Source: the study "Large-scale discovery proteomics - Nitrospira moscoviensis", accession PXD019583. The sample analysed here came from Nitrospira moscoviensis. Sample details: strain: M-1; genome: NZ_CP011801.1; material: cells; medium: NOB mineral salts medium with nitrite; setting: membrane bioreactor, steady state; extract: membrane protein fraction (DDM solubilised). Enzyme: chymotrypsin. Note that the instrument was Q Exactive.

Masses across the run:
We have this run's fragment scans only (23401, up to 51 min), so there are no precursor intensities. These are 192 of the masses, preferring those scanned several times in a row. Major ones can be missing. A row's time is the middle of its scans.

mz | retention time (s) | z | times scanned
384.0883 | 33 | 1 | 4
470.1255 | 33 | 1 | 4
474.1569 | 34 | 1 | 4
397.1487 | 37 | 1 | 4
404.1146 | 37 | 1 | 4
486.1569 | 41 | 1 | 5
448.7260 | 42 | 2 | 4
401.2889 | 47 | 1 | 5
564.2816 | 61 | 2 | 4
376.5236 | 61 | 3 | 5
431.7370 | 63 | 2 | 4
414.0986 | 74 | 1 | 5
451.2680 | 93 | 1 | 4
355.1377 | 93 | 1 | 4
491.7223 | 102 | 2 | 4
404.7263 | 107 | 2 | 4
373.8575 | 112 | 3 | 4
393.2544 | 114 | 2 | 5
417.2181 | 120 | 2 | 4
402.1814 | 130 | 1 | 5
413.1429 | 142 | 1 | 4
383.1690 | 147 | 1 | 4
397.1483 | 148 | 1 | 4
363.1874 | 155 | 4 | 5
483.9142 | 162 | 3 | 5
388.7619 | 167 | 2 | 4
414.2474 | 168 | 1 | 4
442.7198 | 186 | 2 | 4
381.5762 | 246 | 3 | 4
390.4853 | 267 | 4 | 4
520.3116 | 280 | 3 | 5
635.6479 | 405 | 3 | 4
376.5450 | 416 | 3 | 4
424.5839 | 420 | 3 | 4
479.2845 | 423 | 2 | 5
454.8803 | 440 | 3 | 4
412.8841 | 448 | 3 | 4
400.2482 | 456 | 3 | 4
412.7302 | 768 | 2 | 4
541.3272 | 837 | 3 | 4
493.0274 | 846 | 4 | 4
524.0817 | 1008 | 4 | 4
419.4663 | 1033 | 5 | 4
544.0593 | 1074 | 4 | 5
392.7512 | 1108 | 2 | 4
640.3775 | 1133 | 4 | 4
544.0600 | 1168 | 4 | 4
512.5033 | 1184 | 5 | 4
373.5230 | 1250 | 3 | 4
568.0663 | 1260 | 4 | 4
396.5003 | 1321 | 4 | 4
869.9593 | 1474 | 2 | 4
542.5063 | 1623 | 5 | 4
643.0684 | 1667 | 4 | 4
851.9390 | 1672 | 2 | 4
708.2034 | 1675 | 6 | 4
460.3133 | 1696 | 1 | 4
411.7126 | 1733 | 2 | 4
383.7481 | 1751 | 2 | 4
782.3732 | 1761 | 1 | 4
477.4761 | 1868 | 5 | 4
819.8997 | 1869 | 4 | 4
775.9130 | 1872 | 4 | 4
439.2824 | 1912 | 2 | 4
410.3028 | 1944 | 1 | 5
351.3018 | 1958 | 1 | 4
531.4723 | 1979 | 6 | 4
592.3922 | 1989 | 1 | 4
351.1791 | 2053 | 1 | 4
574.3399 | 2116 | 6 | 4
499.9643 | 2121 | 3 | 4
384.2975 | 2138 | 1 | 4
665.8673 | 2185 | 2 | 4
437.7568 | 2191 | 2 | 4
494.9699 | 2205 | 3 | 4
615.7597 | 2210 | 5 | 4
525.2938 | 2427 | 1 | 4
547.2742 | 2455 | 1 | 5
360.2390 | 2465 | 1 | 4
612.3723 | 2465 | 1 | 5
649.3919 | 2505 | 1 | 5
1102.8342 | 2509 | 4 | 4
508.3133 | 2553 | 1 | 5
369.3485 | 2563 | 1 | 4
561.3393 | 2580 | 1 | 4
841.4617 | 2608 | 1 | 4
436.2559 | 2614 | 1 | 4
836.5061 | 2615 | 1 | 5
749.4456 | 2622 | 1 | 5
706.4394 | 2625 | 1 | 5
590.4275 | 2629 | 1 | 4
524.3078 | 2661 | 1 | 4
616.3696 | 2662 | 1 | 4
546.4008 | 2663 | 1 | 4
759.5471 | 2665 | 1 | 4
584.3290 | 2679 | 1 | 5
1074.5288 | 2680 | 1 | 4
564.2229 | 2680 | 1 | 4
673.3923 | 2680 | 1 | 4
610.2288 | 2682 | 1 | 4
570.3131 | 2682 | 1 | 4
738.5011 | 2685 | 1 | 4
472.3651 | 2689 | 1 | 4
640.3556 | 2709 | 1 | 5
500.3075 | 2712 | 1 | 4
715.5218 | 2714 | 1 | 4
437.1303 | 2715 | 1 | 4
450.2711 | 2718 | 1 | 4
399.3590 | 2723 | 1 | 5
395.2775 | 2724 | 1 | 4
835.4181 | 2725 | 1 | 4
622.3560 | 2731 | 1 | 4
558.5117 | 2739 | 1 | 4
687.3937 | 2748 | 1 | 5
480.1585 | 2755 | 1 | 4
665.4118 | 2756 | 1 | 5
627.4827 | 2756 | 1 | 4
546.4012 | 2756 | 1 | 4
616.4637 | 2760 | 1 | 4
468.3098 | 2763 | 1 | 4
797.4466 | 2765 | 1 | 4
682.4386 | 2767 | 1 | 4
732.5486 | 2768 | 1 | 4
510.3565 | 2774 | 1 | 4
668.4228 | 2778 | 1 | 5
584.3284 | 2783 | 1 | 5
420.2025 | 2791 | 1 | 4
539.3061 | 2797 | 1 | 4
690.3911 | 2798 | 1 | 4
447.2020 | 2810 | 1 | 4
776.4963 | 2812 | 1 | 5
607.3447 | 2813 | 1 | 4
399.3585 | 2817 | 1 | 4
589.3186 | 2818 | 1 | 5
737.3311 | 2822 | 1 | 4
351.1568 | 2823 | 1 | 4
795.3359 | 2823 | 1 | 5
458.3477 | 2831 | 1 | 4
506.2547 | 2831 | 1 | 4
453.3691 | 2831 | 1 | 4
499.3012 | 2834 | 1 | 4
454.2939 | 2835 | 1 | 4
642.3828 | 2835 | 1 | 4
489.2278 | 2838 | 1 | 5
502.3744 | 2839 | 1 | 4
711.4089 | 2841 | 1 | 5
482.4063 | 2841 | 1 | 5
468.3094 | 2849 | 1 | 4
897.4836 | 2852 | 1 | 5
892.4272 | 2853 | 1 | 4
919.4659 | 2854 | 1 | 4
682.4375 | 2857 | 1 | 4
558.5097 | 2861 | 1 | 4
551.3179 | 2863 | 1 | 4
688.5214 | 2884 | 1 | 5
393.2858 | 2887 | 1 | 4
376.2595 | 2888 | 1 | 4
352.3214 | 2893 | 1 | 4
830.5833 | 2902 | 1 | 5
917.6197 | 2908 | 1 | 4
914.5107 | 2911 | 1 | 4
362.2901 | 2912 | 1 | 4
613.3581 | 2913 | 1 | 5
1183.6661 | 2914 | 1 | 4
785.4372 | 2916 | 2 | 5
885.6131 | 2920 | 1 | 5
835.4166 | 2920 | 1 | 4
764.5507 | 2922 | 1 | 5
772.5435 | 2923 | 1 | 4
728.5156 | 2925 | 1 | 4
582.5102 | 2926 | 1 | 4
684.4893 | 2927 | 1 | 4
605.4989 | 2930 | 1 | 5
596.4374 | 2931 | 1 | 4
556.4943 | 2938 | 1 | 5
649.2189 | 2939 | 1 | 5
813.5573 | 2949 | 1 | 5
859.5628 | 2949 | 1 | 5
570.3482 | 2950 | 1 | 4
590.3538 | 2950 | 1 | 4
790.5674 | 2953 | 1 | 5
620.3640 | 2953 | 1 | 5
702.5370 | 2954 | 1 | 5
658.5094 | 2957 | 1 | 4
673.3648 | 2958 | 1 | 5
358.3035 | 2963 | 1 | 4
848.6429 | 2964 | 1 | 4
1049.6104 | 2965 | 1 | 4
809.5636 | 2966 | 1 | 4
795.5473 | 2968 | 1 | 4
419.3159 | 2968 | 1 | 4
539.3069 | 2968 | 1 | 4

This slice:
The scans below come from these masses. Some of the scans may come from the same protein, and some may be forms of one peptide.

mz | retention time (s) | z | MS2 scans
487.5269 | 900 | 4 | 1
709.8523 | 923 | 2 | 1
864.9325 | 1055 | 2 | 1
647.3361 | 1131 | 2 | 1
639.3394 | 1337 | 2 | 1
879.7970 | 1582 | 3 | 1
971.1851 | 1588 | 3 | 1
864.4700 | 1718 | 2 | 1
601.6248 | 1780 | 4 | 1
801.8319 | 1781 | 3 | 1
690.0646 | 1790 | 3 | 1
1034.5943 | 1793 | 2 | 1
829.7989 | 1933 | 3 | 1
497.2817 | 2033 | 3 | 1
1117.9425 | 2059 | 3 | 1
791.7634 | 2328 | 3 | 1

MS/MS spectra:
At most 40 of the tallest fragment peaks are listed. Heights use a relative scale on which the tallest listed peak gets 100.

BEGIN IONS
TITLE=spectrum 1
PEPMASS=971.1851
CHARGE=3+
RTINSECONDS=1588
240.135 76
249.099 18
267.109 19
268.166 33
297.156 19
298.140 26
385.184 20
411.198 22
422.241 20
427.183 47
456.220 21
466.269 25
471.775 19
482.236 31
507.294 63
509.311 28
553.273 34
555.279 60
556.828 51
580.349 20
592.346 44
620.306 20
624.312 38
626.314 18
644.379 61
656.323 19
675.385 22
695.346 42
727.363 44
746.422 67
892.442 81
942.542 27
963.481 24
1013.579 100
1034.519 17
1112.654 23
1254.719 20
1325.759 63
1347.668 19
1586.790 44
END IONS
Peptide call: KFGVTAAAPVAVAAAPAAGGGAAAAPAEEKTAF
Reliability: very likely, 90%
Alternative assignments: none found
Protein: Multifunctional fusion protein (rplJL, A0A0K2G9H7)
Fragment annotation:
240.135 → internal AAP
268.166 → internal APV
297.156 → internal PAAG
298.140 → internal PAE
411.198 → internal PAAGGG
422.241 → b9^2
427.183 → internal PAEE
466.269 → y4
471.775 → b10^2
507.294 → b11^2
509.311 → internal PVAVAA
555.279 → internal PAEEK
556.828 → b12^2
592.346 → b13^2
656.323 → internal PAEEKT
675.385 → b7
746.422 → b8
892.442 → y8
942.542 → b10
963.481 → y9
1013.579 → b11
1034.519 → y10
1112.654 → b12
1254.719 → b14
1325.759 → b15
1347.668 → y15
1586.790 → y18

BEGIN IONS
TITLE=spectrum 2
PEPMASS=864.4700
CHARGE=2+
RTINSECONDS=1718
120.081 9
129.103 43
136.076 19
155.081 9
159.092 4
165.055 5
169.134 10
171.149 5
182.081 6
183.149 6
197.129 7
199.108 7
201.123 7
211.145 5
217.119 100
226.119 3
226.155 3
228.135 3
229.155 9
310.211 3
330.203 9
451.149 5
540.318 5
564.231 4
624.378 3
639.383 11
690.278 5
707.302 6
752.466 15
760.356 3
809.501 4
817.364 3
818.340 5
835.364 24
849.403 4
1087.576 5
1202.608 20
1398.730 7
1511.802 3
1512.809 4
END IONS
Peptide call: KGPTGVVIGYDDPVLPT
Reliability: near certain, 99%
Alternative assignments: none found
Protein: Multifunctional fusion protein (rplJL, A0A0K2G9H7)
Fragment annotation:
136.076 → immonium Y
155.081 → internal GP
169.134 → internal PV-CO
183.149 → internal LP-CO
197.129 → internal PV
199.108 → y2-H2O
211.145 → internal LP
217.119 → y2
310.211 → internal PVL
330.203 → y3
451.149 → internal GYDD
540.318 → b6
639.383 → b7
752.466 → b8
1087.576 → b11
1202.608 → b12
1398.730 → b14
1511.802 → b15
1512.809 → b15+i

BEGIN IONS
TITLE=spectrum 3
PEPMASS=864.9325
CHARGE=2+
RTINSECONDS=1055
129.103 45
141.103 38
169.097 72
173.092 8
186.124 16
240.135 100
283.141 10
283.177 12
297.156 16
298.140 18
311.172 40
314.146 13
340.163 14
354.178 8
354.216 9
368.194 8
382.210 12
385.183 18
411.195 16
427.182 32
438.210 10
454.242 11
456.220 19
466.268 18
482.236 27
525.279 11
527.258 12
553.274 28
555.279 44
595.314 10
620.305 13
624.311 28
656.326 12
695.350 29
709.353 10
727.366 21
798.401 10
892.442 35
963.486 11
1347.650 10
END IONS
Against scan 1, the neutral mass is about 1182.68 Da lighter. Shared peaks include that scan's y4, y8, y9 and y15.
Peptide call: AAPAAGGGAAAAPAEEKTAF
Reliability: very likely, 95%
Alternative assignments: none found
Protein: Multifunctional fusion protein (rplJL, A0A0K2G9H7)
Fragment annotation:
240.135 → b3
283.177 → a4
297.156 → internal PAAG
298.140 → internal PAE
311.172 → b4
354.178 → internal PAAGG
354.216 → a5
382.210 → b5
427.182 → internal PAEE
466.268 → y4
525.279 → a8
553.274 → b8
555.279 → internal PAEEK
595.314 → y5
624.311 → b9
656.326 → internal PAEEKT
695.350 → b10
892.442 → y8
963.486 → y9
1347.650 → y15

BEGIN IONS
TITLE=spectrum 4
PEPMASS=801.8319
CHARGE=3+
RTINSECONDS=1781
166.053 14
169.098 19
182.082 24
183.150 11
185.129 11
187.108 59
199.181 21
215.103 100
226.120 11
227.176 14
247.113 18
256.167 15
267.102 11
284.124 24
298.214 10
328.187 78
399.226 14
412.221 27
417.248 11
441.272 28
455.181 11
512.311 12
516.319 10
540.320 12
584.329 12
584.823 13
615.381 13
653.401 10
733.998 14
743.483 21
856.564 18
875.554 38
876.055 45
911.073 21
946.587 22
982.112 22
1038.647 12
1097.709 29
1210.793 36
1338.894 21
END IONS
Peptide call: DVILAAAPADKKIQIIKVVREL
Reliability: near certain, 99%
Alternative assignments: none found
Protein: Multifunctional fusion protein (rplJL, A0A0K2G9H7)
Fragment annotation:
169.098 → internal AP
185.129 → internal LA
187.108 → a2
199.181 → internal IL-CO
215.103 → b2
227.176 → internal IL
256.167 → internal LAA
284.124 → internal PAD
298.214 → internal ILA
328.187 → b3
412.221 → internal PADK
417.248 → y3
441.272 → b4
512.311 → b5
516.319 → y4
615.381 → y5
653.401 → internal PADKKI
733.998 → y12^2
743.483 → y6
856.564 → y7
875.554 → y15^2
876.055 → y15^2+i
911.073 → y16^2
946.587 → y17^2
982.112 → y18^2
1038.647 → y19^2
1097.709 → y9
1210.793 → y10
1338.894 → y11

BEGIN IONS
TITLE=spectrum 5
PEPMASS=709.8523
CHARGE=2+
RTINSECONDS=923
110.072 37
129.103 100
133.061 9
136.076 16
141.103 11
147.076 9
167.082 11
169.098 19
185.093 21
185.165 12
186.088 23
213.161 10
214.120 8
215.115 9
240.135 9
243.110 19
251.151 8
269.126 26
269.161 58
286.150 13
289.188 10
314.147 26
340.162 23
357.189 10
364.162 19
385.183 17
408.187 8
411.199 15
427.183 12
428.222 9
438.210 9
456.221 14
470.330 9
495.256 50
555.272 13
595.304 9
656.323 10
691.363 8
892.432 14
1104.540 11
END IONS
Relative to scan 3, this peptide measures about 310.16 Da lighter. The peaks in common include that scan's y5 and y8. Shifted by that mass: that scan's b8 to 243.110 (b4 here), b9 to 314.147 (b5 here), b10 to 385.183 (b6 here).
Peptide call: AGGGAAAAPAEEKTAF
Reliability: very likely, 90%
Alternative assignments: none found
Protein: Multifunctional fusion protein (rplJL, A0A0K2G9H7)
Fragment annotation:
186.088 → b3
215.115 → a4
243.110 → b4
286.150 → a5
314.147 → b5
357.189 → a6
385.183 → b6
438.210 → b7-H2O
456.221 → b7
595.304 → y5
892.432 → y8

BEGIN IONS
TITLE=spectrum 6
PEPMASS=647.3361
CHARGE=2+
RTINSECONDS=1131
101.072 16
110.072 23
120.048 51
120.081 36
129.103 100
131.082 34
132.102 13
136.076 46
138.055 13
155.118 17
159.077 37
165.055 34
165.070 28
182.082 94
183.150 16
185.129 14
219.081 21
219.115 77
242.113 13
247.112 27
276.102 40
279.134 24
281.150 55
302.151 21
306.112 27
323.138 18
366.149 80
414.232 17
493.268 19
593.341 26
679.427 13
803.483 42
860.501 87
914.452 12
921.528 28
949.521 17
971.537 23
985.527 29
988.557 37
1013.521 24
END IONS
Peptide call: SAM[Oxidation]QGPIRGVVY
Reliability: near certain, 99%
Alternative assignments: none found
Protein: Multifunctional fusion protein (rplJL, A0A0K2G9H7)
Fragment annotation:
101.072 → immonium Q
131.082 → a2
136.076 → immonium Y
159.077 → b2
182.082 → y1
219.081 → internal AM[Oxidation]
242.113 → b3-CH4SO
276.102 → internal M[Oxidation]Q
281.150 → y2
306.112 → b3
593.341 → y5
803.483 → y7
860.501 → y8
914.452 → b9
949.521 → b10-CH4SO
971.537 → y9-NH3
985.527 → a10
988.557 → y9
1013.521 → b10

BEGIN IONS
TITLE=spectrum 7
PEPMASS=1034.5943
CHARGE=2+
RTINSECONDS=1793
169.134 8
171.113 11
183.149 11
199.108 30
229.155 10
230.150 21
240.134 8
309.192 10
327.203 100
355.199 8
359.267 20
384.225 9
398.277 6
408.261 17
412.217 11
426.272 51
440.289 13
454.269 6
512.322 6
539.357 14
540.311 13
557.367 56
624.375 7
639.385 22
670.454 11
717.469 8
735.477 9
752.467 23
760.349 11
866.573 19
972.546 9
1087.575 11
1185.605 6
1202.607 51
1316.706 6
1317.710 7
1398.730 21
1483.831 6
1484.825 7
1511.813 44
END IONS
Against scan 2, the neutral mass is about 340.25 Da heavier. Shared peaks include that scan's b6, b7, b8, b11, b12, b14 and b15. Shifted by that mass: scan 2's y2 to 557.367 (y5 here), y3 to 670.454 (y6 here).
Peptide call: KGPTGVVIGYDDPVLPTKVL
Reliability: near certain, 99%
Alternative assignments: none found
Protein: Multifunctional fusion protein (rplJL, A0A0K2G9H7)
Fragment annotation:
171.113 → internal IG
199.108 → internal PT
230.150 → internal TK
309.192 → internal PTK-H2O
327.203 → internal PTK
355.199 → internal PTGV
359.267 → y3
384.225 → b4
426.272 → internal PTKV
440.289 → internal LPTK
454.269 → internal PTGVV
512.322 → a6
539.357 → y5-H2O
540.311 → b6
557.367 → y5
639.385 → b7
670.454 → y6
752.467 → b8
866.573 → y8
972.546 → b10
1087.575 → b11
1202.607 → b12
1316.706 → y12
1317.710 → y12+i
1398.730 → b14
1511.813 → b15

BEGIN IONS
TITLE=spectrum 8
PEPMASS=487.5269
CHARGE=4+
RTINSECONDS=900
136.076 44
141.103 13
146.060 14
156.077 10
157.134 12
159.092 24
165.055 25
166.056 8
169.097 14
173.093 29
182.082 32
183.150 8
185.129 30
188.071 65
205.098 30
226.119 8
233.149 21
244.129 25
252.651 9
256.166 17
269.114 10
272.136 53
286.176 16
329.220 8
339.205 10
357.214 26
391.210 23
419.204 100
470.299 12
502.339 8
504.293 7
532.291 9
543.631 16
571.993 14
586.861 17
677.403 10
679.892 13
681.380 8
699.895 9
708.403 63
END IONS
Peptide call: RDFIGGEKREEKIRIT
Reliability: very likely, 90%
Alternative assignments: none found
Protein: Multifunctional fusion protein (rplJL, A0A0K2G9H7)
Fragment annotation:
233.149 → y2
272.136 → b2
391.210 → a3
419.204 → b3
502.339 → y4
504.293 → a4
532.291 → b4
586.861 → y9^2
679.892 → y11^2
699.895 → y12-NH3^2
708.403 → y12^2

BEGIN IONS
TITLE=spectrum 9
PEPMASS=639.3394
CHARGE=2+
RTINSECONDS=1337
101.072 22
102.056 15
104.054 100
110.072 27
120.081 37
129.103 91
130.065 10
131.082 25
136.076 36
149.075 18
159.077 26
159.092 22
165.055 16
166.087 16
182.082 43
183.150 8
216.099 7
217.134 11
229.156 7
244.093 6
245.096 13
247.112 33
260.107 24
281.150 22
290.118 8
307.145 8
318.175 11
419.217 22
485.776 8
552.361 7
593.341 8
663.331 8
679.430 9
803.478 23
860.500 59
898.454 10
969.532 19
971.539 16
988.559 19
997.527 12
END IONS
Relative to scan 6, this peptide measures about 15.99 Da lighter. Shared peaks include that scan's b2, y1, y2, y5, y7, y8 and y9. Moved by the same mass: scan 6's b3 to 290.118, b9 to 898.454, b10 to 997.527.
Peptide call: SAMQGPIRGVVY
Reliability: near certain, 99%
Alternative assignments: none found
Protein: Multifunctional fusion protein (rplJL, A0A0K2G9H7)
Fragment annotation:
101.072 → immonium Q
104.054 → immonium M
131.082 → a2
136.076 → immonium Y
159.077 → b2
182.082 → y1
260.107 → internal MQ
281.150 → y2
290.118 → b3
593.341 → y5
803.478 → y7
860.500 → y8
898.454 → b9
969.532 → a10
971.539 → y9-NH3
988.559 → y9
997.527 → b10

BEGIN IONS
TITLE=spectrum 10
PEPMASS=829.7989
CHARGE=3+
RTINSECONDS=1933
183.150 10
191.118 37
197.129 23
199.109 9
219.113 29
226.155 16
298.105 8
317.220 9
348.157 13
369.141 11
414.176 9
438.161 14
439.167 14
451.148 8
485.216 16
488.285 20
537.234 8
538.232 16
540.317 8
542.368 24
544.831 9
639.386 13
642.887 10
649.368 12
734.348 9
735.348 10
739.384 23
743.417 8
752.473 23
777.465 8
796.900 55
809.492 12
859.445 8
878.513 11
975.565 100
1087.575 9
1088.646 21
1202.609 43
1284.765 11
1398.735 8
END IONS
Peptide call: KGPTGVVIGYDDPVLPTKVLRDF with an M+1 precursor
Reliability: near certain, 99%
Alternative assignments: none found
Protein: Multifunctional fusion protein (rplJL, A0A0K2G9H7)
Fragment annotation:
197.129 → internal PV
199.109 → internal PT
219.113 → y3^2
451.148 → internal GYDD
488.285 → y8^2
540.317 → b6
544.831 → y9^2
639.386 → b7
642.887 → y11^2
649.368 → y5
752.473 → b8
777.465 → y6
809.492 → b9
859.445 → y15-NH3^2
878.513 → y7
975.565 → y8
1087.575 → b11
1088.646 → y9
1202.609 → b12
1284.765 → y11
1398.735 → b14

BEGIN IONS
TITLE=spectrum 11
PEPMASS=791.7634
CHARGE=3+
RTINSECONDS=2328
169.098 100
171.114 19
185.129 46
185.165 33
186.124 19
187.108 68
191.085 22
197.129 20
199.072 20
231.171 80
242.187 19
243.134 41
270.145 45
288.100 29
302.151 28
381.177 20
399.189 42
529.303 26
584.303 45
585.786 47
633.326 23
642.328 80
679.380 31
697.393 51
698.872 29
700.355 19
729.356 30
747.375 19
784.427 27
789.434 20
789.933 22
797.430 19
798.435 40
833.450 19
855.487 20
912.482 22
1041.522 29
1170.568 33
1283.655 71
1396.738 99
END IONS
Peptide call: PATEGKLSQEELIKAIESMSVL
Reliability: near certain, 99%
Alternative assignments: none found
Protein: Multifunctional fusion protein (rplJL, A0A0K2G9H7)
Fragment annotation:
169.098 → b2
185.129 → internal AI
186.124 → internal GK
187.108 → internal SV
231.171 → y2
242.187 → internal KL
243.134 → internal EL
270.145 → b3
381.177 → b4-H2O
399.189 → b4
584.303 → b6
585.786 → b11^2
633.326 → b12-H2O^2
642.328 → b12^2
679.380 → b7-H2O
697.393 → b7
698.872 → b13^2
784.427 → b8
789.434 → b15-H2O^2
789.933 → b15-NH3^2
798.435 → b15^2
912.482 → b9
1041.522 → b10
1170.568 → b11
1283.655 → b12
1396.738 → b13

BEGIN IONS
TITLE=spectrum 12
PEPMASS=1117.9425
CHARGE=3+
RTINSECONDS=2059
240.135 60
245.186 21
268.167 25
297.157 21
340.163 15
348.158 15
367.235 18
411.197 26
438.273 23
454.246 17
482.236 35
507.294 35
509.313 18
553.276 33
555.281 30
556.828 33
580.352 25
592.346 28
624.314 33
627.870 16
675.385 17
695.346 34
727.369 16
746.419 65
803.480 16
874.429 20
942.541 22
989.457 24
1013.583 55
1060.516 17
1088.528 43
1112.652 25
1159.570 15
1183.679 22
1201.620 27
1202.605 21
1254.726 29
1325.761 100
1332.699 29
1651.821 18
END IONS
Relative to scan 1, this peptide measures about 440.27 Da heavier. Recurring here: that scan's b10, b11, b11^2, b12, b12^2, b13^2, b14 and b15. Moved by the same mass: scan 1's y8 to 1332.699 (y12 here).
Peptide call: KFGVTAAAPVAVAAAPAAGGGAAAAPAEEKTAFDVIL
Reliability: very likely, 90%
Alternative assignments: none found
Protein: Multifunctional fusion protein (rplJL, A0A0K2G9H7)
Fragment annotation:
240.135 → internal AAP
245.186 → y2
268.167 → internal APV
297.157 → internal PAAG
367.235 → internal PVAV
411.197 → internal PAAGGG
438.273 → internal PVAVA
507.294 → b11^2
509.313 → internal PVAVAA
555.281 → internal PAEEK
556.828 → b12^2
592.346 → b13^2
627.870 → b14^2
675.385 → b7
746.419 → b8
942.541 → b10
1013.583 → b11
1112.652 → b12
1183.679 → b13
1254.726 → b14
1325.761 → b15
1332.699 → y12

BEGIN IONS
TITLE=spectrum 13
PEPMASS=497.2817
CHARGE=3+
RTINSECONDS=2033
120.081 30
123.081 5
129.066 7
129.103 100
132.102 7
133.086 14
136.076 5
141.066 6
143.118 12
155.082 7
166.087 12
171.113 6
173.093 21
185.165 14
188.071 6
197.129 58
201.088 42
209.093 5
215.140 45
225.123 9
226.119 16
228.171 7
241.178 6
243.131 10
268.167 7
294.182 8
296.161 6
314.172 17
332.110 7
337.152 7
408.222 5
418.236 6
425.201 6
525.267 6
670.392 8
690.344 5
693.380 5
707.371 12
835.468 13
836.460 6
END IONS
Peptide call: ELAELVKGLENKF
Reliability: near certain, 99%
Alternative assignments: none found
Protein: Multifunctional fusion protein (rplJL, A0A0K2G9H7)
Fragment annotation:
120.081 → immonium F
166.087 → y1
215.140 → a2
225.123 → b2-H2O
243.131 → b2
294.182 → y2
296.161 → b3-H2O
314.172 → b3
408.222 → y3
418.236 → y7^2
425.201 → b4-H2O
690.344 → y6-NH3
707.371 → y6
835.468 → y7

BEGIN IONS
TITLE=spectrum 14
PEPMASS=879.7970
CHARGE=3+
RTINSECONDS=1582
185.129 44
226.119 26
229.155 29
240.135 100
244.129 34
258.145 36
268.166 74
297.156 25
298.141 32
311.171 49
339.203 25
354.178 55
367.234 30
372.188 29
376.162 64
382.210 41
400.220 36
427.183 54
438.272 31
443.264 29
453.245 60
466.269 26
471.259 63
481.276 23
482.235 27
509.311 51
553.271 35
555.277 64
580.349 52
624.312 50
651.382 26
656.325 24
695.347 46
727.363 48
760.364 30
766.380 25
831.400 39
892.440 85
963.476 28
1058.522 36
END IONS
Peptide call: GVTAAAPVAVAAAPAAGGGAAAAPAEEKTAF with an M+1 precursor
Reliability: toss-up, 60%
Alternative assignments: none found
Protein: Multifunctional fusion protein (rplJL, A0A0K2G9H7), if the peptide is right
Fragment annotation:
226.119 → internal TAA-H2O
240.135 → b3-H2O
244.129 → internal TAA
258.145 → b3
268.166 → internal APV
297.156 → internal PAAG
298.141 → internal PAE
311.171 → b4-H2O
339.203 → internal AAPV
354.178 → internal PAAGG
367.234 → internal PVAV
382.210 → b5-H2O
400.220 → b5
427.183 → internal PAEE
438.272 → internal PVAVA
443.264 → a6
453.245 → b6-H2O
466.269 → y4
471.259 → b6
482.235 → y9^2
509.311 → internal PVAVAA
553.271 → y11^2
555.277 → internal PAEEK
656.325 → internal PAEEKT
892.440 → y8
963.476 → y9

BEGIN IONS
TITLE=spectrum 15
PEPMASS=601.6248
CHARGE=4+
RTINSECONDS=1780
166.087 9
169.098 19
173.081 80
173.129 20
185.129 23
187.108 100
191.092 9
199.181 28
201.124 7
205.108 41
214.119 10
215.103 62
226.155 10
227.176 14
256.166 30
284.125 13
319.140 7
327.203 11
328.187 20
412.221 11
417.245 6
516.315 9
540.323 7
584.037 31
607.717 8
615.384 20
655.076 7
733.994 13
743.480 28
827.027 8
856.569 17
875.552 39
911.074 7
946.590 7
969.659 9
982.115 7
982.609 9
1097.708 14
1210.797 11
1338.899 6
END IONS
Same neutral mass as scan 4, at another charge and at about the same time. The peaks in common include that scan's y9, y10, y11, y12^2, y15^2, y16^2, y17^2 and y18^2.
Peptide call: DVILAAAPADKKIQIIKVVREL
Reliability: near certain, 99%
Alternative assignments: none found
Protein: Multifunctional fusion protein (rplJL, A0A0K2G9H7)
Fragment annotation:
169.098 → internal AP
185.129 → internal LA
187.108 → a2
199.181 → internal IL-CO
214.119 → internal AAA
215.103 → b2
227.176 → internal IL
256.166 → internal LAA
284.125 → internal PAD
327.203 → internal LAAA
328.187 → b3
412.221 → internal PADK
417.245 → y3
516.315 → y4
584.037 → y15^3
607.717 → y16^3
615.384 → y5
655.076 → y18^3
733.994 → y12^2
743.480 → y6
827.027 → y14^2
856.569 → y7
875.552 → y15^2
911.074 → y16^2
946.590 → y17^2
982.115 → y18^2
982.609 → y18^2+i
1097.708 → y9
1210.797 → y10
1338.899 → y11

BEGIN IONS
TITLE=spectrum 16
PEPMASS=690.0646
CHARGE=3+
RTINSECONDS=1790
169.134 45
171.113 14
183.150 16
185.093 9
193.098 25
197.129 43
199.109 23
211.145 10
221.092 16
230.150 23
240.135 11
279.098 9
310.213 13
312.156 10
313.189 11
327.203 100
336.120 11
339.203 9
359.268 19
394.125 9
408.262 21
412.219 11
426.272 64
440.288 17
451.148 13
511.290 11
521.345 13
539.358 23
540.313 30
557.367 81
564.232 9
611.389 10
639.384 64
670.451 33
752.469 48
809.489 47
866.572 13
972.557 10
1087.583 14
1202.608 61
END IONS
The same neutral mass as scan 7, in a different charge state and at about the same time. Recurring here: scan 7's b8, b10, b11, b12, y3, y5, y6 and y8.
Peptide call: KGPTGVVIGYDDPVLPTKVL
Reliability: near certain, 99%
Alternative assignments: none found
Protein: Multifunctional fusion protein (rplJL, A0A0K2G9H7)
Fragment annotation:
169.134 → internal PV-CO
171.113 → internal IG
183.150 → internal LP-CO
193.098 → internal GY-CO
197.129 → internal PV
199.109 → internal PT
211.145 → internal LP
221.092 → internal GY
230.150 → internal TK
279.098 → internal YD
310.213 → internal PVL
312.156 → internal DPV
327.203 → internal PTK
336.120 → internal GYD
359.268 → y3
394.125 → internal YDD
426.272 → internal PTKV
440.288 → internal LPTK
451.148 → internal GYDD
539.358 → y5-H2O
540.313 → b6
557.367 → y5
611.389 → a7
639.384 → b7
670.451 → y6
752.469 → b8
809.489 → b9
866.572 → y8
972.557 → b10
1087.583 → b11
1202.608 → b12

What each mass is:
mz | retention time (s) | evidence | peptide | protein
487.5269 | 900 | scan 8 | RDFIGGEKREEKIRIT | rplJL
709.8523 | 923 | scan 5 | AGGGAAAAPAEEKTAF | rplJL
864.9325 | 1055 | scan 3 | AAPAAGGGAAAAPAEEKTAF | rplJL
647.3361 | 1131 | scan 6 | SAM[Oxidation]QGPIRGVVY | rplJL
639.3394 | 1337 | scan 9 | SAMQGPIRGVVY | rplJL
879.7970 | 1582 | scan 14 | GVTAAAPVAVAAAPAAGGGAAAAPAEEKTAF with an M+1 precursor (uncertain) | rplJL, if the peptide is right
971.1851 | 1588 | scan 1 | KFGVTAAAPVAVAAAPAAGGGAAAAPAEEKTAF | rplJL
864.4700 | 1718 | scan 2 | KGPTGVVIGYDDPVLPT | rplJL
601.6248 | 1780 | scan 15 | DVILAAAPADKKIQIIKVVREL | rplJL
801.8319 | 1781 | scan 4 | DVILAAAPADKKIQIIKVVREL | rplJL
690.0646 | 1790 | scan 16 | KGPTGVVIGYDDPVLPTKVL | rplJL
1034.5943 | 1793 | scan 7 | KGPTGVVIGYDDPVLPTKVL | rplJL
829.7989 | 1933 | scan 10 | KGPTGVVIGYDDPVLPTKVLRDF with an M+1 precursor | rplJL
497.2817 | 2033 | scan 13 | ELAELVKGLENKF | rplJL
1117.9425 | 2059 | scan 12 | KFGVTAAAPVAVAAAPAAGGGAAAAPAEEKTAFDVIL | rplJL
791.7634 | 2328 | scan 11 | PATEGKLSQEELIKAIESMSVL | rplJL

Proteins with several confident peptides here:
- Scans 1, 2, 3, 4, 5, 6, 7, 8, 9, 10, 11, 12, 13, 15 and 16: 12 peptides of Multifunctional fusion protein (rplJL, A0A0K2G9H7). These scans cover residues 75-110, 142-153 and 180-267 of its 312 residues. Scan 14 may belong here too.